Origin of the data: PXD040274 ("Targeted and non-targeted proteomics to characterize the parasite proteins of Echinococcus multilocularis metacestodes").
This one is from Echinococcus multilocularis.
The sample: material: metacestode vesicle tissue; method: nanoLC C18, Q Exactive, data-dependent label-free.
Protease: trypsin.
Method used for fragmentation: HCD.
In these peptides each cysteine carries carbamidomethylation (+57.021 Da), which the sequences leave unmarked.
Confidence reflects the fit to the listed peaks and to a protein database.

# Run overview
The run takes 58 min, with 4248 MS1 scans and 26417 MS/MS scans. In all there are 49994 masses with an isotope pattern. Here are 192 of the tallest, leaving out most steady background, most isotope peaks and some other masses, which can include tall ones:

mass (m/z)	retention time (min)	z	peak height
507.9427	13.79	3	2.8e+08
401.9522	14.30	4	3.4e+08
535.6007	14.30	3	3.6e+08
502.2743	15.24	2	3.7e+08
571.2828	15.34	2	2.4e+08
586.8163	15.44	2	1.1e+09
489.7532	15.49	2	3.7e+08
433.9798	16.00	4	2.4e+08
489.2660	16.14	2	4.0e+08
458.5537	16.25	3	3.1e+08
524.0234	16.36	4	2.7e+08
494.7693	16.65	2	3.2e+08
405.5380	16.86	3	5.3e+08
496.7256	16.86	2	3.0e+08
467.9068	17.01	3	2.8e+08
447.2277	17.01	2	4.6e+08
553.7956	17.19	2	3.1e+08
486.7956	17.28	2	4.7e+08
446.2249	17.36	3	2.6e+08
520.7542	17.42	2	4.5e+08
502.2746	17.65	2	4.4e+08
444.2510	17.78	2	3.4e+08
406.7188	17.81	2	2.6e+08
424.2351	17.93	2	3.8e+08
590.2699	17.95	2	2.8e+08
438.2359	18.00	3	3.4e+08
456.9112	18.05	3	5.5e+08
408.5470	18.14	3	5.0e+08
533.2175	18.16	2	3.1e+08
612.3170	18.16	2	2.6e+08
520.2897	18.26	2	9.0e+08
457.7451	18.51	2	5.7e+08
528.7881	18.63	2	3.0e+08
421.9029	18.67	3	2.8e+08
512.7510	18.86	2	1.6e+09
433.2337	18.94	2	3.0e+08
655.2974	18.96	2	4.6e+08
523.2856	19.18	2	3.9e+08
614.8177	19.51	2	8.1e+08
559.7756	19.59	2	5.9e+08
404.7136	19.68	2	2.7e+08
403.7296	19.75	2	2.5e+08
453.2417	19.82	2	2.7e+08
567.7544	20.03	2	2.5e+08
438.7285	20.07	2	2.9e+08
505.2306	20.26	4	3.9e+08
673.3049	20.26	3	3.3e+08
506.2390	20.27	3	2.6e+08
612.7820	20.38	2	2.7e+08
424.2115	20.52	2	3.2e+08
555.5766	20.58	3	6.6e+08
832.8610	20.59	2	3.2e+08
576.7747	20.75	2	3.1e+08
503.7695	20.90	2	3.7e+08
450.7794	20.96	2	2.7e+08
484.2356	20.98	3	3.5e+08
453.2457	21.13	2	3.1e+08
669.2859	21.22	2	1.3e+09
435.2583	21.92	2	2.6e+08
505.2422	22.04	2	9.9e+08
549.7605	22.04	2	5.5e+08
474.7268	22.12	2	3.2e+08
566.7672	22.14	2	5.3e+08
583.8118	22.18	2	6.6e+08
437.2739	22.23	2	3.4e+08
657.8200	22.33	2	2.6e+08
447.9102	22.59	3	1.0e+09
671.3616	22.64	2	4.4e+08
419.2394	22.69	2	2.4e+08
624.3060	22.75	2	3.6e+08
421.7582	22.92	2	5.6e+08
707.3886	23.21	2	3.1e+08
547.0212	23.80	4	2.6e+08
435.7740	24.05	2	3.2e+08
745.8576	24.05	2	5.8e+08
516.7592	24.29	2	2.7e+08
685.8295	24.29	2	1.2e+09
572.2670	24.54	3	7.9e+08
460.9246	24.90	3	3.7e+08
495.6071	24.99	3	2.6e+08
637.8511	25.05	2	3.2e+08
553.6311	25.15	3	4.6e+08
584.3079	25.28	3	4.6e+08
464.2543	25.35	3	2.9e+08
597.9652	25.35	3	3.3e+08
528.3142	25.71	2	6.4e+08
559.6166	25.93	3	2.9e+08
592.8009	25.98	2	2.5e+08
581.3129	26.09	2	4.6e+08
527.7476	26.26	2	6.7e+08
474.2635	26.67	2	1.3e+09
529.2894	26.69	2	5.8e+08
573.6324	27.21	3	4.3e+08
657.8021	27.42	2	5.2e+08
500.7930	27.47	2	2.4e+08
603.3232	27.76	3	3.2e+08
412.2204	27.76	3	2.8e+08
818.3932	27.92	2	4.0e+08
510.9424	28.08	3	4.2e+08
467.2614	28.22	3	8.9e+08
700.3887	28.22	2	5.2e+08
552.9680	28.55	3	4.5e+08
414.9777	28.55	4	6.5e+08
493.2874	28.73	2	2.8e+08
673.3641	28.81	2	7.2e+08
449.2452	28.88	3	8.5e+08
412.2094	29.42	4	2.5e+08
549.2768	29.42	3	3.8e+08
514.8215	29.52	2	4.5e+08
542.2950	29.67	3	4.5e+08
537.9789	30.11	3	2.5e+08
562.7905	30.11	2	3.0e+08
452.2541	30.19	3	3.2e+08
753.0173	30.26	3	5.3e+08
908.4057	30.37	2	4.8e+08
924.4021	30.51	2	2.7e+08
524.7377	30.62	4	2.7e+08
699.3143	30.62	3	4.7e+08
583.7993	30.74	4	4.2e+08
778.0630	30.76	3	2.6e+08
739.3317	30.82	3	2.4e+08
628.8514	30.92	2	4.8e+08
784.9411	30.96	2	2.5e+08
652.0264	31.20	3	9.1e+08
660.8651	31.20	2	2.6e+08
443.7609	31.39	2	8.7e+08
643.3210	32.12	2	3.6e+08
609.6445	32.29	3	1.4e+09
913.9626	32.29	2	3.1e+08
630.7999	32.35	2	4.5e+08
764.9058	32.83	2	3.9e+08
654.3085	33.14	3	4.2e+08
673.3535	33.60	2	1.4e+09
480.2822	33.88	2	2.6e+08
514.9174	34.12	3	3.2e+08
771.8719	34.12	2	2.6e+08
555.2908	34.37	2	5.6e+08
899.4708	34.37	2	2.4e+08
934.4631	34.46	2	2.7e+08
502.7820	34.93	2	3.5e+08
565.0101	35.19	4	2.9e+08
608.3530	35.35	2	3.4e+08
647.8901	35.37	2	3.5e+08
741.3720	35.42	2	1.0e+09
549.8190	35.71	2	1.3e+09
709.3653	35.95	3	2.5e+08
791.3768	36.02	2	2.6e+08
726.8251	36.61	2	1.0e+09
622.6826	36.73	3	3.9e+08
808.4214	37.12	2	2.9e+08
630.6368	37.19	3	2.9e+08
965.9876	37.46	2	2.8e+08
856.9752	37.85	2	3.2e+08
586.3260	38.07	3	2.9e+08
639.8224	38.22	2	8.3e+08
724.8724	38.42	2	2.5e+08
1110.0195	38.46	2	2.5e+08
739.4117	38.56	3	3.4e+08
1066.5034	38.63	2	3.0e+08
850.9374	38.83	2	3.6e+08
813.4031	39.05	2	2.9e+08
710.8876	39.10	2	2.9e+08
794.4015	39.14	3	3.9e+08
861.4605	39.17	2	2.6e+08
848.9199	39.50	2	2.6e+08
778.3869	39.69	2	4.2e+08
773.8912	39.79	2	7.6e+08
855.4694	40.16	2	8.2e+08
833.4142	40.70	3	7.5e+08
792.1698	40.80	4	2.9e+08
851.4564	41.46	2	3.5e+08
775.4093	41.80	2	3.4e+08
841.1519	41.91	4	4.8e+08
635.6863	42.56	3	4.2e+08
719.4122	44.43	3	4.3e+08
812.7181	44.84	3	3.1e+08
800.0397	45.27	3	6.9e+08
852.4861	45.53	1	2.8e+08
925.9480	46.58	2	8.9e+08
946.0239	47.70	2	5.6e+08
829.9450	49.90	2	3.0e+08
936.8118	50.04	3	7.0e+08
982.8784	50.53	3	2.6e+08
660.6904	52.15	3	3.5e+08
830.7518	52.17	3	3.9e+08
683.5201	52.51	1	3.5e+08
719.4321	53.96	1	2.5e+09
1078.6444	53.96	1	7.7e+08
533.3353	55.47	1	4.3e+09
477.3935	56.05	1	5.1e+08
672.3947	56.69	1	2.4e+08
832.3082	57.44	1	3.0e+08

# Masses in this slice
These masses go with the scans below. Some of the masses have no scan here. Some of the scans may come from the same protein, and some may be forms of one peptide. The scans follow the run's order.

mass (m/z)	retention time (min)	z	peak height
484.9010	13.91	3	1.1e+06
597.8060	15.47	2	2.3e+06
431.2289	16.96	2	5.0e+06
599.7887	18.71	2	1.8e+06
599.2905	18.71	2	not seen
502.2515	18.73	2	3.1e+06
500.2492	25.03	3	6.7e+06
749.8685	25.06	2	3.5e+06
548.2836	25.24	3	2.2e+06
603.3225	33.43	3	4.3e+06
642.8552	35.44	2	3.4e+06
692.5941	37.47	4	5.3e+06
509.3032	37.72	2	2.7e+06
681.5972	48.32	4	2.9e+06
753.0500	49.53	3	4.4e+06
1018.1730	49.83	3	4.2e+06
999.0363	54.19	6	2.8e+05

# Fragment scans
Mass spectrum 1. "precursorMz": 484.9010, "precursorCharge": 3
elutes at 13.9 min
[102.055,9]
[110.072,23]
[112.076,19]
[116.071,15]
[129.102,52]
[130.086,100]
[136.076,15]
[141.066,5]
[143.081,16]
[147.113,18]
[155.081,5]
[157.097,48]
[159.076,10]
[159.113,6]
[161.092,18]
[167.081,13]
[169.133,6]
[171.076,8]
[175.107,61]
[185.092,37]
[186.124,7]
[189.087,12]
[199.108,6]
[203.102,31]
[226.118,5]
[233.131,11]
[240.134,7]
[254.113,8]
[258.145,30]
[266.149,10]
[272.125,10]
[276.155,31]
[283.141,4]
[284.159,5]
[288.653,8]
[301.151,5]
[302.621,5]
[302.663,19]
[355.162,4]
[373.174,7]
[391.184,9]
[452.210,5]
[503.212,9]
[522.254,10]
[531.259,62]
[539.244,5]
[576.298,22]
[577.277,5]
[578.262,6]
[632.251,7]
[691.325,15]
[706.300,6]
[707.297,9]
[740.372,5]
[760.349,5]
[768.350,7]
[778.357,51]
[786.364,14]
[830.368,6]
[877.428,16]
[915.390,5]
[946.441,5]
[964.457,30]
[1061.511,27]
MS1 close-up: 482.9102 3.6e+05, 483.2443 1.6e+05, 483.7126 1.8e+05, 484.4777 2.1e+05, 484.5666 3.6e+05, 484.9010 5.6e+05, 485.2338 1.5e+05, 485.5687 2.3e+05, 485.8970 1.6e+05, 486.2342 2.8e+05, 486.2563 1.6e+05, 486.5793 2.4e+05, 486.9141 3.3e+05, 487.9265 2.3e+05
What it could be:
- TTSTPSVSDGKDEK with an M+1 precursor, high
Protein: MAP kinase-activating death domain protein (EmuJ_001176400, A0A068XY95)
Identified fragments:
[102.055,9] <Imm-E>
[110.072,23] <unknown>
[112.076,19] <unknown>
[116.071,15] <unknown>
[129.102,52] <y1-H2O>
[130.086,100] <y1-NH3>
[136.076,15] <unknown>
[141.066,5] <unknown>
[143.081,16] <unknown>
[147.113,18] <y1>
[155.081,5] <unknown>
[157.097,48] <unknown>
[159.076,10] <unknown>
[159.113,6] <unknown>
[161.092,18] <int(TS-CO)>
[167.081,13] <unknown>
[169.133,6] <unknown>
[171.076,8] <int(TS-H2O)>
[175.107,61] <a2>
[185.092,37] <b2-H2O>
[186.124,7] <int(GK)>
[189.087,12] <int(TS)>
[199.108,6] <int(TP)>
[203.102,31] <b2>
[226.118,5] <unknown>
[233.131,11] <unknown>
[240.134,7] <unknown>
[254.113,8] <unknown>
[258.145,30] <y2-H2O>
[266.149,10] <int(PSV-H2O)>
[272.125,10] <b3-H2O>
[276.155,31] <y2>
[283.141,4] <unknown>
[284.159,5] <int(PSV)>
[288.653,8] <y5^2+>
[301.151,5] <int(DGK)>
[302.621,5] <unknown>
[302.663,19] <unknown>
[355.162,4] <unknown>
[373.174,7] <b4-H2O>
[391.184,9] <b4>
[452.210,5] <unknown>
[503.212,9] <unknown>
[522.254,10] <b11-H2O^2+>
[531.259,62] <b11^2+>
[539.244,5] <unknown>
[576.298,22] <y5>
[577.277,5] <unknown>
[578.262,6] <unknown>
[632.251,7] <unknown>
[691.325,15] <y6>
[706.300,6] <unknown>
[707.297,9] <unknown>
[740.372,5] <unknown>
[760.349,5] <y7-H2O>
[768.350,7] <unknown>
[778.357,51] <y7>
[786.364,14] <unknown>
[830.368,6] <unknown>
[877.428,16] <y8>
[915.390,5] <unknown>
[946.441,5] <y9-H2O>
[964.457,30] <y9>
[1061.511,27] <b11>

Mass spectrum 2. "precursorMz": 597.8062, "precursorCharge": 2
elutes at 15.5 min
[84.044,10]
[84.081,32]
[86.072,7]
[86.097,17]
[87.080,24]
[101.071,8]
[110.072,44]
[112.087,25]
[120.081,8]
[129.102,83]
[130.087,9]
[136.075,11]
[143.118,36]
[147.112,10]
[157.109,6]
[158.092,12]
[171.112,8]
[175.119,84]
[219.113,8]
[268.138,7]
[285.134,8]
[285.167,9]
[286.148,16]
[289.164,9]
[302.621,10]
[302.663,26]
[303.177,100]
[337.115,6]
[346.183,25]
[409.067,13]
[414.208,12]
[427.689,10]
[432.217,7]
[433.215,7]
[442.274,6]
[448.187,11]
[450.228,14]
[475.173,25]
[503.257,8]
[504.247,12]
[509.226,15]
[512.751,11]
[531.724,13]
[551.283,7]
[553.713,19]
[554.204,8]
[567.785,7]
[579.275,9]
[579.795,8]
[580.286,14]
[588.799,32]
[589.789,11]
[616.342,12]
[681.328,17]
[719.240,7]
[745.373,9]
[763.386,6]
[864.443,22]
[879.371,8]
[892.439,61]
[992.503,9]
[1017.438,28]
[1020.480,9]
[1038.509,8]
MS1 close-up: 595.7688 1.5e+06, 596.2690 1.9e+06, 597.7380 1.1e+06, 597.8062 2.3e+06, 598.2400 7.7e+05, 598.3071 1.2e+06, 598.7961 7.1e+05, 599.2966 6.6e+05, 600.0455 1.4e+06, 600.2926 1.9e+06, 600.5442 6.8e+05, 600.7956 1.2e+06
What it could be:
- KRM[Oxidation]AYPEQR, fairly high
Protein: non-specific serine/threonine protein kinase (EmuJ_000364700, A0A068XWC9)
Identified fragments:
[84.044,10] <Imm-E-H2O>
[84.081,32] <Imm-K-NH3>
[86.072,7] <unknown>
[86.097,17] <unknown>
[87.080,24] <unknown>
[101.071,8] <Imm-Q>
[110.072,44] <unknown>
[112.087,25] <Imm-R-NH3>
[120.081,8] <unknown>
[129.102,83] <unknown>
[130.087,9] <unknown>
[136.075,11] <Imm-Y>
[143.118,36] <unknown>
[147.112,10] <unknown>
[157.109,6] <y1-H2O>
[158.092,12] <y1-NH3>
[171.112,8] <unknown>
[175.119,84] <y1>
[219.113,8] <unknown>
[268.138,7] <unknown>
[285.134,8] <unknown>
[285.167,9] <y2-H2O>
[286.148,16] <y2-NH3>
[289.164,9] <unknown>
[302.621,10] <unknown>
[302.663,26] <unknown>
[303.177,100] <y2>
[337.115,6] <unknown>
[346.183,25] <unknown>
[409.067,13] <unknown>
[414.208,12] <y3-H2O>
[427.689,10] <unknown>
[432.217,7] <y3>
[433.215,7] <unknown>
[442.274,6] <unknown>
[448.187,11] <unknown>
[450.228,14] <unknown>
[475.173,25] <unknown>
[503.257,8] <unknown>
[504.247,12] <unknown>
[509.226,15] <unknown>
[512.751,11] <unknown>
[531.724,13] <unknown>
[551.283,7] <unknown>
[553.713,19] <unknown>
[554.204,8] <unknown>
[567.785,7] <unknown>
[579.275,9] <unknown>
[579.795,8] <unknown>
[580.286,14] <unknown>
[588.799,32] <p-H2O^2+>
[589.789,11] <unknown>
[616.342,12] <unknown>
[681.328,17] <unknown>
[719.240,7] <unknown>
[745.373,9] <b6-H2O>
[763.386,6] <b6>
[864.443,22] <unknown>
[879.371,8] <unknown>
[892.439,61] <b7>
[992.503,9] <unknown>
[1017.438,28] <unknown>
[1020.480,9] <b8>
[1038.509,8] <unknown>

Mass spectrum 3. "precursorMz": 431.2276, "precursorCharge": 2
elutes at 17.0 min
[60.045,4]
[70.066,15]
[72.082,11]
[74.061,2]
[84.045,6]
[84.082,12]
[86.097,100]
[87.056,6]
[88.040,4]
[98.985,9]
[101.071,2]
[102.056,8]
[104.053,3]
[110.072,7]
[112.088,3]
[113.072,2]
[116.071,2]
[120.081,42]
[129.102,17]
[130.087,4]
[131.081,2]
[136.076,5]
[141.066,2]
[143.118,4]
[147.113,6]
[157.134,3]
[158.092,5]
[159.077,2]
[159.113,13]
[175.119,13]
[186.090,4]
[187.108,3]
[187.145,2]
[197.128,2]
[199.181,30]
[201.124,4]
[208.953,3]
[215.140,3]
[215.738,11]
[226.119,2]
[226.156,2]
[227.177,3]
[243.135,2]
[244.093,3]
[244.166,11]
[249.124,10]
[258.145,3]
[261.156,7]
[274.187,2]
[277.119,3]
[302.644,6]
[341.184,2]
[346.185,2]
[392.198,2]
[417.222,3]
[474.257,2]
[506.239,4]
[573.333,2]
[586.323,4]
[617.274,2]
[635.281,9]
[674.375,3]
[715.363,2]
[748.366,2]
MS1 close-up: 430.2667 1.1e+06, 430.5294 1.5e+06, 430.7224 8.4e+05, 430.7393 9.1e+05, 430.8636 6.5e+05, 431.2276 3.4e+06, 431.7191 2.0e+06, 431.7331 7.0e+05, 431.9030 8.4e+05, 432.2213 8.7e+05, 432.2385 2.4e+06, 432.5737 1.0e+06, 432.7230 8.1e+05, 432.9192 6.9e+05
What it could be:
- LIENMNK, high
Protein: Endonuclease exonuclease phosphatase (EmuJ_000452000, A0A068XXY6)
Identified fragments:
[60.045,4] <unknown>
[70.066,15] <unknown>
[72.082,11] <unknown>
[74.061,2] <unknown>
[84.045,6] <Imm-E-H2O>
[84.082,12] <Imm-K-NH3>
[86.097,100] <Imm-L/I>
[87.056,6] <Imm-N>
[88.040,4] <unknown>
[98.985,9] <unknown>
[101.071,2] <unknown>
[102.056,8] <Imm-E>
[104.053,3] <Imm-M>
[110.072,7] <unknown>
[112.088,3] <unknown>
[113.072,2] <unknown>
[116.071,2] <unknown>
[120.081,42] <unknown>
[129.102,17] <y1-H2O>
[130.087,4] <y1-NH3>
[131.081,2] <unknown>
[136.076,5] <unknown>
[141.066,2] <unknown>
[143.118,4] <unknown>
[147.113,6] <y1>
[157.134,3] <unknown>
[158.092,5] <unknown>
[159.077,2] <unknown>
[159.113,13] <unknown>
[175.119,13] <unknown>
[186.090,4] <unknown>
[187.108,3] <unknown>
[187.145,2] <unknown>
[197.128,2] <unknown>
[199.181,30] <a2>
[201.124,4] <unknown>
[208.953,3] <unknown>
[215.140,3] <unknown>
[215.738,11] <unknown>
[226.119,2] <unknown>
[226.156,2] <unknown>
[227.177,3] <b2>
[243.135,2] <unknown>
[244.093,3] <unknown>
[244.166,11] <unknown>
[249.124,10] <unknown>
[258.145,3] <unknown>
[261.156,7] <y2>
[274.187,2] <unknown>
[277.119,3] <unknown>
[302.644,6] <unknown>
[341.184,2] <unknown>
[346.185,2] <unknown>
[392.198,2] <y3>
[417.222,3] <unknown>
[474.257,2] <unknown>
[506.239,4] <y4>
[573.333,2] <unknown>
[586.323,4] <unknown>
[617.274,2] <y5-H2O>
[635.281,9] <y5>
[674.375,3] <unknown>
[715.363,2] <unknown>
[748.366,2] <y6>

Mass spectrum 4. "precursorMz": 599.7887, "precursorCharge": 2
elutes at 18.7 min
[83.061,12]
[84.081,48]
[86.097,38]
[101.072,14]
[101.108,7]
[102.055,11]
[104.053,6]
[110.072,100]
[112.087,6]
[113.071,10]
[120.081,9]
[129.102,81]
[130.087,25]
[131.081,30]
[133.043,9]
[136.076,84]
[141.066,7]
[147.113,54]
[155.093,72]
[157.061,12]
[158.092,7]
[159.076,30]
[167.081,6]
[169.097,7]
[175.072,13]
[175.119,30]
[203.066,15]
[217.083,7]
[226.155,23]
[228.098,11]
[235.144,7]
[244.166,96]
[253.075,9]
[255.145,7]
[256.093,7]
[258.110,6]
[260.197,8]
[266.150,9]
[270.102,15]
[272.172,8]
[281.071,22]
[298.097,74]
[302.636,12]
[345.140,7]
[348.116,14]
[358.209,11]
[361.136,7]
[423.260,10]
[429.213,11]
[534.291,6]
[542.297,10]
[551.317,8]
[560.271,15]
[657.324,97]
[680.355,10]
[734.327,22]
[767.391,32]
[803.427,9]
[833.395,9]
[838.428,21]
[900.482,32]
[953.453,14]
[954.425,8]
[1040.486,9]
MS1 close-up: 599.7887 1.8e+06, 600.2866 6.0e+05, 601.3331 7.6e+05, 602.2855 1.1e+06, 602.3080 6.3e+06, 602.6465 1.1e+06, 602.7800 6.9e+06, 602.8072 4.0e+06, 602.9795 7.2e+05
What it could be:
- ASSDASEQYLK, fairly high
Identified fragments:
[83.061,12] <unknown>
[84.081,48] <Imm-K-NH3>
[86.097,38] <Imm-L/I>
[101.072,14] <Imm-Q>
[101.108,7] <Imm-K>
[102.055,11] <Imm-E>
[104.053,6] <unknown>
[110.072,100] <unknown>
[112.087,6] <unknown>
[113.071,10] <unknown>
[120.081,9] <unknown>
[129.102,81] <y1-H2O>
[130.087,25] <y1-NH3>
[131.081,30] <a2>
[133.043,9] <unknown>
[136.076,84] <Imm-Y>
[141.066,7] <b2-H2O>
[147.113,54] <y1>
[155.093,72] <unknown>
[157.061,12] <unknown>
[158.092,7] <unknown>
[159.076,30] <b2>
[167.081,6] <unknown>
[169.097,7] <unknown>
[175.072,13] <unknown>
[175.119,30] <unknown>
[203.066,15] <unknown>
[217.083,7] <unknown>
[226.155,23] <unknown>
[228.098,11] <b3-H2O>
[235.144,7] <unknown>
[244.166,96] <unknown>
[253.075,9] <unknown>
[255.145,7] <unknown>
[256.093,7] <unknown>
[258.110,6] <unknown>
[260.197,8] <y2>
[266.150,9] <unknown>
[270.102,15] <unknown>
[272.172,8] <unknown>
[281.071,22] <unknown>
[298.097,74] <unknown>
[302.636,12] <unknown>
[345.140,7] <int(SEQ)>
[348.116,14] <unknown>
[358.209,11] <unknown>
[361.136,7] <b4>
[423.260,10] <y3>
[429.213,11] <unknown>
[534.291,6] <y4-NH3>
[542.297,10] <unknown>
[551.317,8] <y4>
[560.271,15] <unknown>
[657.324,97] <unknown>
[680.355,10] <y5>
[734.327,22] <unknown>
[767.391,32] <y6>
[803.427,9] <unknown>
[833.395,9] <unknown>
[838.428,21] <y7>
[900.482,32] <unknown>
[953.453,14] <y8>
[954.425,8] <unknown>
[1040.486,9] <y9>

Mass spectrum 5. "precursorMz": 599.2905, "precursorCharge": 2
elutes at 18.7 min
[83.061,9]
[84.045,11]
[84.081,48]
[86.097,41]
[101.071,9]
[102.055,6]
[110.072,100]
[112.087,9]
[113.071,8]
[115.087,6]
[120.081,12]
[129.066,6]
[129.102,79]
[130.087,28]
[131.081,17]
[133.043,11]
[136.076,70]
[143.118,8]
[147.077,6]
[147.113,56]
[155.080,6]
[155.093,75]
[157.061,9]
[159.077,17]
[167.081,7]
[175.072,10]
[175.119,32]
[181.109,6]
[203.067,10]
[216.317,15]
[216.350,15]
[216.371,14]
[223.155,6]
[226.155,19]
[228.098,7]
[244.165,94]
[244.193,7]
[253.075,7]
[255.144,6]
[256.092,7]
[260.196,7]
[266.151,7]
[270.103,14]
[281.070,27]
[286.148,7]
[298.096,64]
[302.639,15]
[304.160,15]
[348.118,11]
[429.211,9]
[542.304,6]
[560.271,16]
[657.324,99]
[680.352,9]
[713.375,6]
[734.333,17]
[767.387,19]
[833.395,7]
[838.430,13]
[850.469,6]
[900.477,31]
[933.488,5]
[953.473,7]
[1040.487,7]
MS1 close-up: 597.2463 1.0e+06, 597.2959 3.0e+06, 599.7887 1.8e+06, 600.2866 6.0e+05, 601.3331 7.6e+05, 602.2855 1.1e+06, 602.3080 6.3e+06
What it could be:
- HCPPAYLDPK, fairly high
Protein: Endonuclease exonuclease phosphatase (EmuJ_000452000, A0A068XXY6)
Identified fragments:
[83.061,9] <unknown>
[84.045,11] <unknown>
[84.081,48] <Imm-K-NH3>
[86.097,41] <Imm-L/I>
[101.071,9] <unknown>
[102.055,6] <unknown>
[110.072,100] <Imm-H>
[112.087,9] <unknown>
[113.071,8] <unknown>
[115.087,6] <unknown>
[120.081,12] <unknown>
[129.066,6] <unknown>
[129.102,79] <y1-H2O>
[130.087,28] <y1-NH3>
[131.081,17] <unknown>
[133.043,11] <Imm-C(cam)>
[136.076,70] <Imm-Y>
[143.118,8] <unknown>
[147.077,6] <unknown>
[147.113,56] <y1>
[155.080,6] <unknown>
[155.093,75] <unknown>
[157.061,9] <unknown>
[159.077,17] <unknown>
[167.081,7] <unknown>
[175.072,10] <unknown>
[175.119,32] <unknown>
[181.109,6] <unknown>
[203.067,10] <unknown>
[216.317,15] <unknown>
[216.350,15] <unknown>
[216.371,14] <unknown>
[223.155,6] <unknown>
[226.155,19] <y2-H2O>
[228.098,7] <unknown>
[244.165,94] <y2>
[244.193,7] <unknown>
[253.075,7] <unknown>
[255.144,6] <unknown>
[256.092,7] <unknown>
[260.196,7] <unknown>
[266.151,7] <int(PPA)>
[270.103,14] <a2>
[281.070,27] <unknown>
[286.148,7] <unknown>
[298.096,64] <b2>
[302.639,15] <unknown>
[304.160,15] <unknown>
[348.118,11] <unknown>
[429.211,9] <int(PPAY)>
[542.304,6] <unknown>
[560.271,16] <int(PAYLD)>
[657.324,99] <int(PPAYLD)>
[680.352,9] <unknown>
[713.375,6] <unknown>
[734.333,17] <unknown>
[767.387,19] <unknown>
[833.395,7] <unknown>
[838.430,13] <unknown>
[850.469,6] <unknown>
[900.477,31] <y8>
[933.488,5] <unknown>
[953.473,7] <unknown>
[1040.487,7] <unknown>

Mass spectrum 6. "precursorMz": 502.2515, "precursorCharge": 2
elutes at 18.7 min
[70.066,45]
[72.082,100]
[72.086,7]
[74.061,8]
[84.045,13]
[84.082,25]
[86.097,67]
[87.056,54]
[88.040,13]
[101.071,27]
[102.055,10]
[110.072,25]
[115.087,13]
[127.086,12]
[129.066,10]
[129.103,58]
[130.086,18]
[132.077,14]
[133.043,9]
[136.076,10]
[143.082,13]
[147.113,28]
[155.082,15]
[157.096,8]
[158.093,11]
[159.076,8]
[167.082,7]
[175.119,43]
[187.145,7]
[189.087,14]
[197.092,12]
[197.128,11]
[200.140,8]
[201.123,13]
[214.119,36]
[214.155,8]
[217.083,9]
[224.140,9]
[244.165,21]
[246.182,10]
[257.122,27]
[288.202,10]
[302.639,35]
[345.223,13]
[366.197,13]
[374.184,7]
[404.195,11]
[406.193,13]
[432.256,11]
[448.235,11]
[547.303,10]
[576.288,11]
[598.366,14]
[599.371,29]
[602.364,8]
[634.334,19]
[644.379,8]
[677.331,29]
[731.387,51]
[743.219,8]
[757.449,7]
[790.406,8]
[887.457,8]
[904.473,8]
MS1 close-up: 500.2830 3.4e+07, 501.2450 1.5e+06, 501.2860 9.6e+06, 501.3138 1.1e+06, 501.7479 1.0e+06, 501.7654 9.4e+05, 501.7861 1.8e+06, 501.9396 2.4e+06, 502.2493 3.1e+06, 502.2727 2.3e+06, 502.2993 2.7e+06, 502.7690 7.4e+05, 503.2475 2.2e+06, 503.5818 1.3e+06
What it could be:
- ASNPSVCLR, high
Protein: Endonuclease exonuclease phosphatase (EmuJ_000452000, A0A068XXY6)
Identified fragments:
[70.066,45] <Imm-P>
[72.082,100] <Imm-V>
[72.086,7] <unknown>
[74.061,8] <unknown>
[84.045,13] <unknown>
[84.082,25] <unknown>
[86.097,67] <Imm-L/I>
[87.056,54] <Imm-N>
[88.040,13] <unknown>
[101.071,27] <unknown>
[102.055,10] <unknown>
[110.072,25] <unknown>
[115.087,13] <unknown>
[127.086,12] <unknown>
[129.066,10] <unknown>
[129.103,58] <unknown>
[130.086,18] <unknown>
[132.077,14] <unknown>
[133.043,9] <Imm-C(cam)>
[136.076,10] <unknown>
[143.082,13] <unknown>
[147.113,28] <unknown>
[155.082,15] <unknown>
[157.096,8] <unknown>
[158.093,11] <y1-NH3>
[159.076,8] <b2>
[167.082,7] <unknown>
[175.119,43] <y1>
[187.145,7] <unknown>
[189.087,14] <unknown>
[197.092,12] <unknown>
[197.128,11] <unknown>
[200.140,8] <unknown>
[201.123,13] <unknown>
[214.119,36] <unknown>
[214.155,8] <unknown>
[217.083,9] <unknown>
[224.140,9] <unknown>
[244.165,21] <unknown>
[246.182,10] <unknown>
[257.122,27] <unknown>
[288.202,10] <y2>
[302.639,35] <unknown>
[345.223,13] <unknown>
[366.197,13] <y6^2+>
[374.184,7] <unknown>
[404.195,11] <unknown>
[406.193,13] <unknown>
[432.256,11] <unknown>
[448.235,11] <y3>
[547.303,10] <y4>
[576.288,11] <unknown>
[598.366,14] <unknown>
[599.371,29] <unknown>
[602.364,8] <unknown>
[634.334,19] <y5>
[644.379,8] <unknown>
[677.331,29] <unknown>
[731.387,51] <y6>
[743.219,8] <unknown>
[757.449,7] <unknown>
[790.406,8] <unknown>
[887.457,8] <unknown>
[904.473,8] <unknown>

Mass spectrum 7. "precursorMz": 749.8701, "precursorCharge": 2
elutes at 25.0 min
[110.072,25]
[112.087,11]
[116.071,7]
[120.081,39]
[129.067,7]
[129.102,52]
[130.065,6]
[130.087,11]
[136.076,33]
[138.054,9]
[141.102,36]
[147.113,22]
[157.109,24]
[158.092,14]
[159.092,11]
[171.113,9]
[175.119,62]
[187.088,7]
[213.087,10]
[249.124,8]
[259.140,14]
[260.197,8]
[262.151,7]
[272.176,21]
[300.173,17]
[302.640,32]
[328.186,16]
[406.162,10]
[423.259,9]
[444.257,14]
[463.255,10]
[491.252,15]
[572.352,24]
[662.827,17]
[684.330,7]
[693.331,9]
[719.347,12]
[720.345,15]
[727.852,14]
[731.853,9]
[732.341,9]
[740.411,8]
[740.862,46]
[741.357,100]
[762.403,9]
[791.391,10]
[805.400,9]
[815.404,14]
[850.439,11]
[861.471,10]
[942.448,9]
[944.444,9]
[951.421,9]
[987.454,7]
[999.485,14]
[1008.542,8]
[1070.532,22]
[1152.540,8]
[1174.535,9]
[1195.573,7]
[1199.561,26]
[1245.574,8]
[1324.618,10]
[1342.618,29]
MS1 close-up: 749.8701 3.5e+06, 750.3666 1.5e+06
What it could be:
- RPATEEFSSFATR, high
Protein: Endonuclease exonuclease phosphatase (EmuJ_000452000, A0A068XXY6)
Identified fragments:
[110.072,25] <unknown>
[112.087,11] <Imm-R-NH3>
[116.071,7] <unknown>
[120.081,39] <Imm-F>
[129.067,7] <unknown>
[129.102,52] <unknown>
[130.065,6] <unknown>
[130.087,11] <unknown>
[136.076,33] <unknown>
[138.054,9] <unknown>
[141.102,36] <unknown>
[147.113,22] <unknown>
[157.109,24] <y1-H2O>
[158.092,14] <y1-NH3>
[159.092,11] <unknown>
[171.113,9] <unknown>
[175.119,62] <y1>
[187.088,7] <unknown>
[213.087,10] <unknown>
[249.124,8] <unknown>
[259.140,14] <y2-NH3>
[260.197,8] <unknown>
[262.151,7] <unknown>
[272.176,21] <unknown>
[300.173,17] <unknown>
[302.640,32] <unknown>
[328.186,16] <unknown>
[406.162,10] <int(EEF)>
[423.259,9] <unknown>
[444.257,14] <unknown>
[463.255,10] <unknown>
[491.252,15] <unknown>
[572.352,24] <unknown>
[662.827,17] <unknown>
[684.330,7] <b6>
[693.331,9] <unknown>
[719.347,12] <unknown>
[720.345,15] <unknown>
[727.852,14] <unknown>
[731.853,9] <unknown>
[732.341,9] <unknown>
[740.411,8] <unknown>
[740.862,46] <p-H2O^2+>
[741.357,100] <p-NH3^2+>
[762.403,9] <unknown>
[791.391,10] <unknown>
[805.400,9] <unknown>
[815.404,14] <y7>
[850.439,11] <unknown>
[861.471,10] <unknown>
[942.448,9] <unknown>
[944.444,9] <y8>
[951.421,9] <unknown>
[987.454,7] <b9-H2O>
[999.485,14] <unknown>
[1008.542,8] <unknown>
[1070.532,22] <unknown>
[1152.540,8] <b10>
[1174.535,9] <y10>
[1195.573,7] <unknown>
[1199.561,26] <unknown>
[1245.574,8] <y11>
[1324.618,10] <b12>
[1342.618,29] <y12>

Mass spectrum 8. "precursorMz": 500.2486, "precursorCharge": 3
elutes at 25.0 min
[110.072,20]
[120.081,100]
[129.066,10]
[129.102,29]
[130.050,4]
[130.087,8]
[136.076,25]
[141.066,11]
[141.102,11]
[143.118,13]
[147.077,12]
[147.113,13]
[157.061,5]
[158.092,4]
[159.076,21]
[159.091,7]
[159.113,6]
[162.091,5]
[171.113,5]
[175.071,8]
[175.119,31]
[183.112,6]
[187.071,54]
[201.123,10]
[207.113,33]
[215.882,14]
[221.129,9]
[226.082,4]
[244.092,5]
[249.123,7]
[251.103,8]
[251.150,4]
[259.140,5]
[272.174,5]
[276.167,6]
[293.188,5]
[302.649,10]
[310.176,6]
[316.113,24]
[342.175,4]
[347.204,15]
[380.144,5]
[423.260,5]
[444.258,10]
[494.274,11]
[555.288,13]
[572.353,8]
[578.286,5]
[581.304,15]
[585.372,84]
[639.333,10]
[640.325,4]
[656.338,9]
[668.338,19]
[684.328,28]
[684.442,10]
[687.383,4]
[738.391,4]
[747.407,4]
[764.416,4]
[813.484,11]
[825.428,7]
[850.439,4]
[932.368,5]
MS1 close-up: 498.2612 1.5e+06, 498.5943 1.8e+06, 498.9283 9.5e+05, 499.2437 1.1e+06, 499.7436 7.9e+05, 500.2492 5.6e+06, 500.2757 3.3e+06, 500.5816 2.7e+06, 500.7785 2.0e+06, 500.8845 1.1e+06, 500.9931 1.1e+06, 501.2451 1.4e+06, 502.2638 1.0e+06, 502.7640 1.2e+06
What it could be:
- RPATEEFSSFATR, high
Protein: Endonuclease exonuclease phosphatase (EmuJ_000452000, A0A068XXY6)
Identified fragments:
[110.072,20] <unknown>
[120.081,100] <Imm-F>
[129.066,10] <unknown>
[129.102,29] <unknown>
[130.050,4] <unknown>
[130.087,8] <unknown>
[136.076,25] <unknown>
[141.066,11] <unknown>
[141.102,11] <unknown>
[143.118,13] <unknown>
[147.077,12] <unknown>
[147.113,13] <unknown>
[157.061,5] <unknown>
[158.092,4] <y1-NH3>
[159.076,21] <unknown>
[159.091,7] <unknown>
[159.113,6] <unknown>
[162.091,5] <unknown>
[171.113,5] <unknown>
[175.071,8] <unknown>
[175.119,31] <y1>
[183.112,6] <unknown>
[187.071,54] <unknown>
[201.123,10] <unknown>
[207.113,33] <unknown>
[215.882,14] <unknown>
[221.129,9] <unknown>
[226.082,4] <unknown>
[244.092,5] <unknown>
[249.123,7] <unknown>
[251.103,8] <unknown>
[251.150,4] <unknown>
[259.140,5] <y2-NH3>
[272.174,5] <unknown>
[276.167,6] <y2>
[293.188,5] <unknown>
[302.649,10] <unknown>
[310.176,6] <unknown>
[316.113,24] <unknown>
[342.175,4] <unknown>
[347.204,15] <y3>
[380.144,5] <unknown>
[423.260,5] <unknown>
[444.258,10] <unknown>
[494.274,11] <y4>
[555.288,13] <b5>
[572.353,8] <unknown>
[578.286,5] <unknown>
[581.304,15] <y5>
[585.372,84] <unknown>
[639.333,10] <unknown>
[640.325,4] <unknown>
[656.338,9] <a6>
[668.338,19] <y6>
[684.328,28] <b6>
[684.442,10] <unknown>
[687.383,4] <unknown>
[738.391,4] <unknown>
[747.407,4] <unknown>
[764.416,4] <unknown>
[813.484,11] <unknown>
[825.428,7] <unknown>
[850.439,4] <unknown>
[932.368,5] <unknown>
Apparently also in the isolation window: GEEVPTLVR, charge 2, m/z 500.28; its peaks: 187.071 (b2); 316.113 (b3); 585.372 (y5); 684.442 (y6); 813.484 (y7)

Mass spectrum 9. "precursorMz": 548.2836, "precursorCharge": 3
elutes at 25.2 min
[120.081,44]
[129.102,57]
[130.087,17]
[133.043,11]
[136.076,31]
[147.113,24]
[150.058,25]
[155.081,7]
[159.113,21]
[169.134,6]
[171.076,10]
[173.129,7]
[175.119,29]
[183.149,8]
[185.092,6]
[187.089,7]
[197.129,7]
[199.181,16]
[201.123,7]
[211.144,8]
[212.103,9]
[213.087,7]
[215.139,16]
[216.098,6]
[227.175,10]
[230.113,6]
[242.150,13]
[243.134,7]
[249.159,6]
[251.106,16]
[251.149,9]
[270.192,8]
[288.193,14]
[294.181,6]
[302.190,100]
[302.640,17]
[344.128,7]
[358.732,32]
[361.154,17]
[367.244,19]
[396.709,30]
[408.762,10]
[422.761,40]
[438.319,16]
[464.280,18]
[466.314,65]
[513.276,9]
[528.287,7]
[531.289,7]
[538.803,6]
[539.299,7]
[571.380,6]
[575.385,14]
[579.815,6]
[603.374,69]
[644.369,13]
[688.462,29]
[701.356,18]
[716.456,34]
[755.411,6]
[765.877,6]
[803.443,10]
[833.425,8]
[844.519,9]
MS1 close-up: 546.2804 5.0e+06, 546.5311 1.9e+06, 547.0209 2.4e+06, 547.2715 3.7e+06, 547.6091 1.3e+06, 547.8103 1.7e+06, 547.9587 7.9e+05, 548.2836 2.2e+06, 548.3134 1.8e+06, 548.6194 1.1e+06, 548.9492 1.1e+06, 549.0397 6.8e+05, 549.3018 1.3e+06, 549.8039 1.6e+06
What it could be:
- LHPSCVLYAAPSTAR, very low
- VRLAGDM[Oxidation]DHALPGFK, very low
Protein: RNA helicase (EmuJ_001126050, A0A068YNA5), if the peptide is right
Identified fragments (best match):
[120.081,44] <unknown>
[129.102,57] <unknown>
[130.087,17] <unknown>
[133.043,11] <Imm-C(cam)>
[136.076,31] <Imm-Y>
[147.113,24] <unknown>
[150.058,25] <unknown>
[155.081,7] <unknown>
[159.113,21] <unknown>
[169.134,6] <unknown>
[171.076,10] <unknown>
[173.129,7] <unknown>
[175.119,29] <y1>
[183.149,8] <unknown>
[185.092,6] <unknown>
[187.089,7] <unknown>
[197.129,7] <unknown>
[199.181,16] <unknown>
[201.123,7] <unknown>
[211.144,8] <unknown>
[212.103,9] <unknown>
[213.087,7] <unknown>
[215.139,16] <unknown>
[216.098,6] <unknown>
[227.175,10] <unknown>
[230.113,6] <unknown>
[242.150,13] <unknown>
[243.134,7] <unknown>
[249.159,6] <unknown>
[251.106,16] <unknown>
[251.149,9] <b2>
[270.192,8] <unknown>
[288.193,14] <unknown>
[294.181,6] <unknown>
[302.190,100] <unknown>
[302.640,17] <unknown>
[344.128,7] <unknown>
[358.732,32] <unknown>
[361.154,17] <unknown>
[367.244,19] <unknown>
[396.709,30] <unknown>
[408.762,10] <unknown>
[422.761,40] <unknown>
[438.319,16] <unknown>
[464.280,18] <unknown>
[466.314,65] <unknown>
[513.276,9] <y5-H2O>
[528.287,7] <unknown>
[531.289,7] <y5>
[538.803,6] <unknown>
[539.299,7] <unknown>
[571.380,6] <unknown>
[575.385,14] <unknown>
[579.815,6] <unknown>
[603.374,69] <unknown>
[644.369,13] <unknown>
[688.462,29] <unknown>
[701.356,18] <unknown>
[716.456,34] <unknown>
[755.411,6] <unknown>
[765.877,6] <unknown>
[803.443,10] <unknown>
[833.425,8] <unknown>
[844.519,9] <unknown>

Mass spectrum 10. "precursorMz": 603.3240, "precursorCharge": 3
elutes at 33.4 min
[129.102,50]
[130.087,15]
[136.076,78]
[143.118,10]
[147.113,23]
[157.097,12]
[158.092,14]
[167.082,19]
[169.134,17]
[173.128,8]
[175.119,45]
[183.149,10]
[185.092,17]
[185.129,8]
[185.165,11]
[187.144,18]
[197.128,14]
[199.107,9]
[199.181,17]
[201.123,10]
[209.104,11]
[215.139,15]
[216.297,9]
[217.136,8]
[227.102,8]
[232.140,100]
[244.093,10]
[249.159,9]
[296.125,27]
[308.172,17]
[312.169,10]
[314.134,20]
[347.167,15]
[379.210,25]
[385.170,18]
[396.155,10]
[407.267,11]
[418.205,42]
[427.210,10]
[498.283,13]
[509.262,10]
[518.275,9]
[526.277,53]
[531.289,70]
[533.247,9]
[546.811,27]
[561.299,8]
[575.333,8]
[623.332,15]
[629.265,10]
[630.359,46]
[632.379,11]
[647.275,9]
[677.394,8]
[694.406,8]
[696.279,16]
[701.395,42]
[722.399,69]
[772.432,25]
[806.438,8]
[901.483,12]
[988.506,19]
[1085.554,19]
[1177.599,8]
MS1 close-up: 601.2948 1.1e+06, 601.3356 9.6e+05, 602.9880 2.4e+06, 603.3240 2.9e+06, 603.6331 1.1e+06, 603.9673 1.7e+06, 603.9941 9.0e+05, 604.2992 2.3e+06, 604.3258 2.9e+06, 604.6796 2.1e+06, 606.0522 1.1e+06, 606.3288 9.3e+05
What it could be:
- VAHAFPVPSEAAVLADGR with an M+1 precursor, high
Protein: Endonuclease exonuclease phosphatase (EmuJ_000452000, A0A068XXY6)
Identified fragments:
[129.102,50] <unknown>
[130.087,15] <unknown>
[136.076,78] <unknown>
[143.118,10] <a2>
[147.113,23] <unknown>
[157.097,12] <int(PS-CO)>
[158.092,14] <y1-NH3>
[167.082,19] <int(PS-H2O)>
[169.134,17] <int(PV-CO)>
[173.128,8] <unknown>
[175.119,45] <y1>
[183.149,10] <unknown>
[185.092,17] <int(PS)>
[185.129,8] <int(LA)>
[185.165,11] <unknown>
[187.144,18] <unknown>
[197.128,14] <int(PV)>
[199.107,9] <unknown>
[199.181,17] <unknown>
[201.123,10] <unknown>
[209.104,11] <int(AH)>
[215.139,15] <unknown>
[216.297,9] <unknown>
[217.136,8] <unknown>
[227.102,8] <unknown>
[232.140,100] <y2>
[244.093,10] <int(ADG)>
[249.159,9] <unknown>
[296.125,27] <int(PSE-H2O)>
[308.172,17] <b3>
[312.169,10] <b6^2+>
[314.134,20] <int(PSE)>
[347.167,15] <y3>
[379.210,25] <b4>
[385.170,18] <int(PSEA)>
[396.155,10] <unknown>
[407.267,11] <unknown>
[418.205,42] <y4>
[427.210,10] <int(AHAF)>
[498.283,13] <a5>
[509.262,10] <b10-H2O^2+>
[518.275,9] <unknown>
[526.277,53] <b5>
[531.289,70] <y5>
[533.247,9] <unknown>
[546.811,27] <unknown>
[561.299,8] <unknown>
[575.333,8] <unknown>
[623.332,15] <b6>
[629.265,10] <unknown>
[630.359,46] <y6>
[632.379,11] <unknown>
[647.275,9] <unknown>
[677.394,8] <unknown>
[694.406,8] <a7>
[696.279,16] <unknown>
[701.395,42] <y7>
[722.399,69] <b7>
[772.432,25] <y8>
[806.438,8] <unknown>
[901.483,12] <unknown>
[988.506,19] <y10>
[1085.554,19] <y11>
[1177.599,8] <b12>

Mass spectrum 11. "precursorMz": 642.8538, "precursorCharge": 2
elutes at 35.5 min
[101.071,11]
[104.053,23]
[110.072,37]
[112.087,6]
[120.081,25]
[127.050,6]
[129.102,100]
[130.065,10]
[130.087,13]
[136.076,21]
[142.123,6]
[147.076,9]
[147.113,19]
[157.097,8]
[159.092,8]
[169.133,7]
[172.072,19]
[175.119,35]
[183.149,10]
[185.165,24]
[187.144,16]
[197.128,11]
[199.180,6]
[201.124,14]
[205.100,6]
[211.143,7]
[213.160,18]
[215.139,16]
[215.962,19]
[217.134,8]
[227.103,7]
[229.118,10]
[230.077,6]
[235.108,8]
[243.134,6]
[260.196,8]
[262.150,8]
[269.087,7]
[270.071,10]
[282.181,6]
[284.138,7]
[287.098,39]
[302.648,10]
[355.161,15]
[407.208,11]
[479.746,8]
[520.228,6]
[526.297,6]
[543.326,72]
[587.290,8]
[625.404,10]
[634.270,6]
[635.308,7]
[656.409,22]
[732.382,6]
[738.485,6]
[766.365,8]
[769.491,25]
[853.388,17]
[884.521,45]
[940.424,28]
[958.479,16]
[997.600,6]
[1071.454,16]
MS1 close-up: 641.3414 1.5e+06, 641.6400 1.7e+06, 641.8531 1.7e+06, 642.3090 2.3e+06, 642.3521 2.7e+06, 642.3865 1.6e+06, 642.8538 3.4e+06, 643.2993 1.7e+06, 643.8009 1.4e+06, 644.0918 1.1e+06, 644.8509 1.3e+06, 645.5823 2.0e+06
What it could be:
- GNDIDLLPIASR with an M+1 precursor, high
Protein: MAP kinase-activating death domain protein (EmuJ_001176400, A0A068XY95)
Identified fragments:
[101.071,11] <unknown>
[104.053,23] <unknown>
[110.072,37] <unknown>
[112.087,6] <Imm-R-NH3>
[120.081,25] <unknown>
[127.050,6] <unknown>
[129.102,100] <unknown>
[130.065,10] <unknown>
[130.087,13] <unknown>
[136.076,21] <unknown>
[142.123,6] <unknown>
[147.076,9] <unknown>
[147.113,19] <unknown>
[157.097,8] <unknown>
[159.092,8] <unknown>
[169.133,7] <unknown>
[172.072,19] <b2>
[175.119,35] <y1>
[183.149,10] <unknown>
[185.165,24] <unknown>
[187.144,16] <unknown>
[197.128,11] <unknown>
[199.180,6] <unknown>
[201.124,14] <unknown>
[205.100,6] <unknown>
[211.143,7] <unknown>
[213.160,18] <unknown>
[215.139,16] <unknown>
[215.962,19] <unknown>
[217.134,8] <unknown>
[227.103,7] <unknown>
[229.118,10] <unknown>
[230.077,6] <unknown>
[235.108,8] <unknown>
[243.134,6] <unknown>
[260.196,8] <unknown>
[262.150,8] <y2>
[269.087,7] <b3-H2O>
[270.071,10] <b3-NH3>
[282.181,6] <int(PIA)>
[284.138,7] <unknown>
[287.098,39] <b3>
[302.648,10] <unknown>
[355.161,15] <unknown>
[407.208,11] <unknown>
[479.746,8] <unknown>
[520.228,6] <unknown>
[526.297,6] <y5-NH3>
[543.326,72] <y5>
[587.290,8] <unknown>
[625.404,10] <unknown>
[634.270,6] <unknown>
[635.308,7] <unknown>
[656.409,22] <y6>
[732.382,6] <unknown>
[738.485,6] <unknown>
[766.365,8] <unknown>
[769.491,25] <y7>
[853.388,17] <unknown>
[884.521,45] <y8>
[940.424,28] <unknown>
[958.479,16] <unknown>
[997.600,6] <y9>
[1071.454,16] <unknown>

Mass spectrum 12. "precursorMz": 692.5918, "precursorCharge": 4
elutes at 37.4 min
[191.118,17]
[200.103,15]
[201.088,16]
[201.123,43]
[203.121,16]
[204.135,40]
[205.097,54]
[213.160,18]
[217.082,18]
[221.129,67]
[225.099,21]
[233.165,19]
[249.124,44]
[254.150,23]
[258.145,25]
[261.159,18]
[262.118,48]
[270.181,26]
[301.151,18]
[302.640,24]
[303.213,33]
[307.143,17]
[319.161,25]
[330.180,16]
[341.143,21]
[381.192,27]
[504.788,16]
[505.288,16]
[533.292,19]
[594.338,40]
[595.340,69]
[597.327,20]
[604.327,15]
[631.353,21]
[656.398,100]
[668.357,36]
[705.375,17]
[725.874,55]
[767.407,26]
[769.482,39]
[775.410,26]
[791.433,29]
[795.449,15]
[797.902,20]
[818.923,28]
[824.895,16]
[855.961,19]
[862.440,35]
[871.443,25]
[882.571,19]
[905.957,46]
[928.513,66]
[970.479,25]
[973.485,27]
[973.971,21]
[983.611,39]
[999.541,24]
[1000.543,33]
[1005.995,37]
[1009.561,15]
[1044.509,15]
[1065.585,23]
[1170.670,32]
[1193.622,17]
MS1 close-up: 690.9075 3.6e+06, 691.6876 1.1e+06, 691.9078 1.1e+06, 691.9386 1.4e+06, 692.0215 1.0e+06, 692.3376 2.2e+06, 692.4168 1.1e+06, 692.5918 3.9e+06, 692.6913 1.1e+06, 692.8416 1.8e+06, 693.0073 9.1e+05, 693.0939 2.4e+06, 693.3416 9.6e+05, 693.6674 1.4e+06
What it could be:
- GFGFVTFAESSSVDAAQAARPHTIDGK with an M+1 precursor, high
Protein: Heterolocus tagous nuclear ribonucleoprotein A1 (EmuJ_000806900, A0A068YB60)
Identified fragments:
[191.118,17] <unknown>
[200.103,15] <unknown>
[201.088,16] <unknown>
[201.123,43] <unknown>
[203.121,16] <unknown>
[204.135,40] <y2>
[205.097,54] <b2>
[213.160,18] <unknown>
[217.082,18] <unknown>
[221.129,67] <unknown>
[225.099,21] <unknown>
[233.165,19] <unknown>
[249.124,44] <unknown>
[254.150,23] <unknown>
[258.145,25] <y5-H2O^2+>
[261.159,18] <unknown>
[262.118,48] <b3>
[270.181,26] <unknown>
[301.151,18] <y3-H2O>
[302.640,24] <unknown>
[303.213,33] <unknown>
[307.143,17] <unknown>
[319.161,25] <y3>
[330.180,16] <unknown>
[341.143,21] <unknown>
[381.192,27] <unknown>
[504.788,16] <unknown>
[505.288,16] <unknown>
[533.292,19] <y5>
[594.338,40] <unknown>
[595.340,69] <unknown>
[597.327,20] <y11^2+>
[604.327,15] <unknown>
[631.353,21] <unknown>
[656.398,100] <unknown>
[668.357,36] <y13^2+>
[705.375,17] <unknown>
[725.874,55] <y14^2+>
[767.407,26] <y7>
[769.482,39] <unknown>
[775.410,26] <y15^2+>
[791.433,29] <unknown>
[795.449,15] <unknown>
[797.902,20] <unknown>
[818.923,28] <y16^2+>
[824.895,16] <unknown>
[855.961,19] <unknown>
[862.440,35] <y17^2+>
[871.443,25] <unknown>
[882.571,19] <unknown>
[905.957,46] <y18^2+>
[928.513,66] <unknown>
[970.479,25] <y19^2+>
[973.485,27] <unknown>
[973.971,21] <unknown>
[983.611,39] <unknown>
[999.541,24] <unknown>
[1000.543,33] <unknown>
[1005.995,37] <y20^2+>
[1009.561,15] <unknown>
[1044.509,15] <unknown>
[1065.585,23] <y10>
[1170.670,32] <unknown>
[1193.622,17] <unknown>

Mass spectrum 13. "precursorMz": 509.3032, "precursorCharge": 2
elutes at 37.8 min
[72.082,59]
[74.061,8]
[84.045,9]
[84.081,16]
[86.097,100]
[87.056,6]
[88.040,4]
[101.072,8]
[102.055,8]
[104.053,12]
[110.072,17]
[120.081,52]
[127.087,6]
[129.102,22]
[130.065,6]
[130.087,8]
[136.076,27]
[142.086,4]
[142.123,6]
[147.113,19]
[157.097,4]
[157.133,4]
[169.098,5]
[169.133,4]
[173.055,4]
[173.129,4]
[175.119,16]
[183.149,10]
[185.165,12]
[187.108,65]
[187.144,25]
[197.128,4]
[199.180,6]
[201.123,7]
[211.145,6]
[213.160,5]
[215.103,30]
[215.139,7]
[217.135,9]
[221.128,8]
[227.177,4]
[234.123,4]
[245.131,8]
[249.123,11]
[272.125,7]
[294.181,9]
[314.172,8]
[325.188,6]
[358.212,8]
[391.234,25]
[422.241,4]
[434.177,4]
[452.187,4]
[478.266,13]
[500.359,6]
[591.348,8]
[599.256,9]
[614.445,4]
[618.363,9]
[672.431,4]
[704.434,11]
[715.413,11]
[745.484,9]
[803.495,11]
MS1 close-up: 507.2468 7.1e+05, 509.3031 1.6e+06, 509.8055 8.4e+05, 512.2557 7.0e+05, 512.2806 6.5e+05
What it could be:
- DVVLLSPFK, high
Protein: MAP kinase-activating death domain protein (EmuJ_001176400, A0A068XY95)
Identified fragments:
[72.082,59] <Imm-V>
[74.061,8] <unknown>
[84.045,9] <unknown>
[84.081,16] <Imm-K-NH3>
[86.097,100] <Imm-L/I>
[87.056,6] <unknown>
[88.040,4] <a1>
[101.072,8] <unknown>
[102.055,8] <unknown>
[104.053,12] <unknown>
[110.072,17] <unknown>
[120.081,52] <Imm-F>
[127.087,6] <unknown>
[129.102,22] <y1-H2O>
[130.065,6] <unknown>
[130.087,8] <y1-NH3>
[136.076,27] <unknown>
[142.086,4] <unknown>
[142.123,6] <unknown>
[147.113,19] <y1>
[157.097,4] <unknown>
[157.133,4] <unknown>
[169.098,5] <unknown>
[169.133,4] <unknown>
[173.055,4] <unknown>
[173.129,4] <int(LS-CO)>
[175.119,16] <unknown>
[183.149,10] <unknown>
[185.165,12] <int(VL-CO)>
[187.108,65] <a2>
[187.144,25] <unknown>
[197.128,4] <unknown>
[199.180,6] <int(LL-CO)>
[201.123,7] <int(LS)>
[211.145,6] <unknown>
[213.160,5] <int(VL)>
[215.103,30] <b2>
[215.139,7] <unknown>
[217.135,9] <int(PF-CO)>
[221.128,8] <unknown>
[227.177,4] <int(LL)>
[234.123,4] <unknown>
[245.131,8] <int(PF)>
[249.123,11] <unknown>
[272.125,7] <unknown>
[294.181,9] <y2>
[314.172,8] <b3>
[325.188,6] <unknown>
[358.212,8] <unknown>
[391.234,25] <y3>
[422.241,4] <unknown>
[434.177,4] <unknown>
[452.187,4] <unknown>
[478.266,13] <y4>
[500.359,6] <unknown>
[591.348,8] <y5>
[599.256,9] <unknown>
[614.445,4] <unknown>
[618.363,9] <unknown>
[672.431,4] <unknown>
[704.434,11] <y6>
[715.413,11] <unknown>
[745.484,9] <unknown>
[803.495,11] <y7>

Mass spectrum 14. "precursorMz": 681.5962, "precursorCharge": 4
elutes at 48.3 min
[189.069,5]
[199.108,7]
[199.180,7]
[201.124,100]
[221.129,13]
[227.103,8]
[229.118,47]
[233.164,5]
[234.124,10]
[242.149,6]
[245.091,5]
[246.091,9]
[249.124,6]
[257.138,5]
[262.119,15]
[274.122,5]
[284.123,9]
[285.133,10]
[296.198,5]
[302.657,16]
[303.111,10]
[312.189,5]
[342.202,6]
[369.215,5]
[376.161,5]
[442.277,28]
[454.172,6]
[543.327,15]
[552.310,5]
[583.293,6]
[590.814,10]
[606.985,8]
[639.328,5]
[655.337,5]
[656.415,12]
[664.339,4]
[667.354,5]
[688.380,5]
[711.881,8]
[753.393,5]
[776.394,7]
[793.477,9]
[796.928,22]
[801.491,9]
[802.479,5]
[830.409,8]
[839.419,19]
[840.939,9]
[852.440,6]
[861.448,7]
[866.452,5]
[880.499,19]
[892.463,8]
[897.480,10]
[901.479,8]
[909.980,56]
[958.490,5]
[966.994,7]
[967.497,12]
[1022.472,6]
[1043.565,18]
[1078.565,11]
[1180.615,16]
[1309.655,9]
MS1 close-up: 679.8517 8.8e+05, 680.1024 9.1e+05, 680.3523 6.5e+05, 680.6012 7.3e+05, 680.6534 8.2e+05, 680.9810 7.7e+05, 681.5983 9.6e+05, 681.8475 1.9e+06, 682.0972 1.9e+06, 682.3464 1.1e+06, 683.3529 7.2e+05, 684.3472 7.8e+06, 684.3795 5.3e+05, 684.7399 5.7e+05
What it could be:
- DLLGMNFNPEGLLEHYSHLTPVAR, high
Protein: MAP kinase-activating death domain protein (EmuJ_001176400, A0A068XY95)
Identified fragments:
[189.069,5] <int(GM)>
[199.108,7] <int(TP)>
[199.180,7] <unknown>
[201.124,100] <a2>
[221.129,13] <unknown>
[227.103,8] <int(PE)>
[229.118,47] <b2>
[233.164,5] <unknown>
[234.124,10] <int(NF-CO)>
[242.149,6] <unknown>
[245.091,5] <unknown>
[246.091,9] <int(MN)>
[249.124,6] <unknown>
[257.138,5] <unknown>
[262.119,15] <int(NF)>
[274.122,5] <unknown>
[284.123,9] <int(PEG)>
[285.133,10] <unknown>
[296.198,5] <unknown>
[302.657,16] <unknown>
[303.111,10] <int(GMN)>
[312.189,5] <int(LTP)>
[342.202,6] <b3>
[369.215,5] <int(TPVA)>
[376.161,5] <int(NFN)>
[442.277,28] <y4>
[454.172,6] <unknown>
[543.327,15] <y5>
[552.310,5] <unknown>
[583.293,6] <unknown>
[590.814,10] <y10^2+>
[606.985,8] <y16^3+>
[639.328,5] <unknown>
[655.337,5] <y11^2+>
[656.415,12] <y6>
[664.339,4] <unknown>
[667.354,5] <unknown>
[688.380,5] <unknown>
[711.881,8] <y12^2+>
[753.393,5] <unknown>
[776.394,7] <unknown>
[793.477,9] <y7>
[796.928,22] <y14^2+>
[801.491,9] <unknown>
[802.479,5] <unknown>
[830.409,8] <unknown>
[839.419,19] <unknown>
[840.939,9] <unknown>
[852.440,6] <y15-H2O^2+>
[861.448,7] <y15^2+>
[866.452,5] <unknown>
[880.499,19] <y8>
[892.463,8] <unknown>
[897.480,10] <unknown>
[901.479,8] <y16-NH3^2+>
[909.980,56] <y16^2+>
[958.490,5] <y17-NH3^2+>
[966.994,7] <y17^2+>
[967.497,12] <y17^2+ iso1>
[1022.472,6] <unknown>
[1043.565,18] <y9>
[1078.565,11] <unknown>
[1180.615,16] <y10>
[1309.655,9] <y11>

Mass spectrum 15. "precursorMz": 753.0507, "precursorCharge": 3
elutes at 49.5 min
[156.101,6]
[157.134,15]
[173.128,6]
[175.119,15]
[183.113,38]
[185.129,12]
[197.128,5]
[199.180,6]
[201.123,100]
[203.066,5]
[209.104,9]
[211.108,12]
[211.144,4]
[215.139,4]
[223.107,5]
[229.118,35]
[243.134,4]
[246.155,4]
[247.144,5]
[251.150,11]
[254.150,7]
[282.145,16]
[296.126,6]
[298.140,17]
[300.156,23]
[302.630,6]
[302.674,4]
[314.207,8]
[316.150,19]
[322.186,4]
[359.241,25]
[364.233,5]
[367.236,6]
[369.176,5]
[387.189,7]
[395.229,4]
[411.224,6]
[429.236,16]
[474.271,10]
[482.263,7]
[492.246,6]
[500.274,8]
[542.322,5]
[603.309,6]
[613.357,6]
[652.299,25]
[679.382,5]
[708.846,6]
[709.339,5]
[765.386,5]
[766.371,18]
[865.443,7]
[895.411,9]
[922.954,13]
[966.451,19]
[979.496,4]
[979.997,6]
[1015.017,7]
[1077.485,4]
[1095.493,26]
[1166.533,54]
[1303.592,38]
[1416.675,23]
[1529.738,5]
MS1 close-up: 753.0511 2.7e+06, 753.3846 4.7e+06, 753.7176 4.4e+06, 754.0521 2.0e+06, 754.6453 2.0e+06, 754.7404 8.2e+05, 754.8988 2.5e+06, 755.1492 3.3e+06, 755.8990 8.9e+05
What it could be:
- EVALDSLILHAEAEYEDLAR, high
Protein: Endonuclease exonuclease phosphatase (EmuJ_000452000, A0A068XXY6)
Identified fragments:
[156.101,6] <unknown>
[157.134,15] <int(AL-CO)>
[173.128,6] <unknown>
[175.119,15] <y1>
[183.113,38] <unknown>
[185.129,12] <int(AL)>
[197.128,5] <unknown>
[199.180,6] <unknown>
[201.123,100] <a2>
[203.066,5] <int(DS)>
[209.104,9] <int(HA)>
[211.108,12] <b2-H2O>
[211.144,4] <unknown>
[215.139,4] <unknown>
[223.107,5] <unknown>
[229.118,35] <b2>
[243.134,4] <unknown>
[246.155,4] <y2>
[247.144,5] <unknown>
[251.150,11] <int(LH)>
[254.150,7] <unknown>
[282.145,16] <b3-H2O>
[296.126,6] <unknown>
[298.140,17] <int(LDS-H2O)>
[300.156,23] <b3>
[302.630,6] <unknown>
[302.674,4] <unknown>
[314.207,8] <int(SLI)>
[316.150,19] <int(LDS)>
[322.186,4] <int(LHA)>
[359.241,25] <y3>
[364.233,5] <int(ILH)>
[367.236,6] <unknown>
[369.176,5] <unknown>
[387.189,7] <int(ALDS)>
[395.229,4] <b4-H2O>
[411.224,6] <unknown>
[429.236,16] <int(LDSL)>
[474.271,10] <y4>
[482.263,7] <unknown>
[492.246,6] <unknown>
[500.274,8] <unknown>
[542.322,5] <unknown>
[603.309,6] <y5>
[613.357,6] <unknown>
[652.299,25] <y11^2+>
[679.382,5] <unknown>
[708.846,6] <y12^2+>
[709.339,5] <unknown>
[765.386,5] <y13^2+>
[766.371,18] <y6>
[865.443,7] <y15^2+>
[895.411,9] <y7>
[922.954,13] <y16^2+>
[966.451,19] <y8>
[979.496,4] <y17^2+>
[979.997,6] <y17^2+ iso1>
[1015.017,7] <y18^2+>
[1077.485,4] <y9-H2O>
[1095.493,26] <y9>
[1166.533,54] <y10>
[1303.592,38] <y11>
[1416.675,23] <y12>
[1529.738,5] <unknown>

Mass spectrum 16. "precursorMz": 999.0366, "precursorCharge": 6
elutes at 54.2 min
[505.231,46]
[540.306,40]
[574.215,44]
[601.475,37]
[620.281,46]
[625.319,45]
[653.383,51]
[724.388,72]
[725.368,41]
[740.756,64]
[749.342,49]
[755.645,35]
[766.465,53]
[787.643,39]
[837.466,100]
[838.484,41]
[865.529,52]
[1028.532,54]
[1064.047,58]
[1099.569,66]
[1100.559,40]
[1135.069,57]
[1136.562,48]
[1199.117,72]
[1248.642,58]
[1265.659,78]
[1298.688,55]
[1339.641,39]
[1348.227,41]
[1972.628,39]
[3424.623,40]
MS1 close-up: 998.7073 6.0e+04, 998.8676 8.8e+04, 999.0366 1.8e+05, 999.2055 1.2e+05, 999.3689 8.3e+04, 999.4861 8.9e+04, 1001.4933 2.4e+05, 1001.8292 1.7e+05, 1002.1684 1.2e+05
What it could be: none found

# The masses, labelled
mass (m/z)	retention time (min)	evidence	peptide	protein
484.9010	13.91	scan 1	TTSTPSVSDGKDEK with an M+1 precursor	MAP kinase-activating death domain protein (A0A068XY95)
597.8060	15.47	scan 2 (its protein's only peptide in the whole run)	KRM[Oxidation]AYPEQR	non-specific serine/threonine protein kinase (A0A068XWC9) (rests on one peptide)
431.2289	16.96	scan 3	LIENMNK	Endonuclease exonuclease phosphatase (A0A068XXY6)
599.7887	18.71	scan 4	ASSDASEQYLK	-
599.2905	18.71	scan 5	HCPPAYLDPK	Endonuclease exonuclease phosphatase (A0A068XXY6)
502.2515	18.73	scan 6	ASNPSVCLR	Endonuclease exonuclease phosphatase (A0A068XXY6)
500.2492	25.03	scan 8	RPATEEFSSFATR	Endonuclease exonuclease phosphatase (A0A068XXY6)
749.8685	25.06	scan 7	RPATEEFSSFATR	Endonuclease exonuclease phosphatase (A0A068XXY6)
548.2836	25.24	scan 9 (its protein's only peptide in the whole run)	LHPSCVLYAAPSTAR (only a guess)	RNA helicase (A0A068YNA5), if the peptide is right (rests on one peptide)
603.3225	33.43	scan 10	VAHAFPVPSEAAVLADGR with an M+1 precursor	Endonuclease exonuclease phosphatase (A0A068XXY6)
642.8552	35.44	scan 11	GNDIDLLPIASR with an M+1 precursor	MAP kinase-activating death domain protein (A0A068XY95)
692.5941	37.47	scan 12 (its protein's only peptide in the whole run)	GFGFVTFAESSSVDAAQAARPHTIDGK with an M+1 precursor	Heterolocus tagous nuclear ribonucleoprotein A1 (A0A068YB60) (rests on one peptide)
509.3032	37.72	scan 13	DVVLLSPFK	MAP kinase-activating death domain protein (A0A068XY95)
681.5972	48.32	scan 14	DLLGMNFNPEGLLEHYSHLTPVAR	MAP kinase-activating death domain protein (A0A068XY95)
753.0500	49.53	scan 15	EVALDSLILHAEAEYEDLAR	Endonuclease exonuclease phosphatase (A0A068XXY6)
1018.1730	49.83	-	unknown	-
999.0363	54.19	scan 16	unknown	-

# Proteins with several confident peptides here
- Scans 1, 11, 13 and 14: 4 peptides of MAP kinase-activating death domain protein (EmuJ_001176400, A0A068XY95). These scans cover residues 1026-1034, 1086-1099, 1161-1184 and 1249-1260 of its 1484 residues.
- Scans 3, 5, 6, 7, 8, 10 and 15: 6 peptides of Endonuclease exonuclease phosphatase (EmuJ_000452000, A0A068XXY6). These scans cover residues 71-90, 101-109, 330-339, 430-449 and 601-618 of its 656 residues.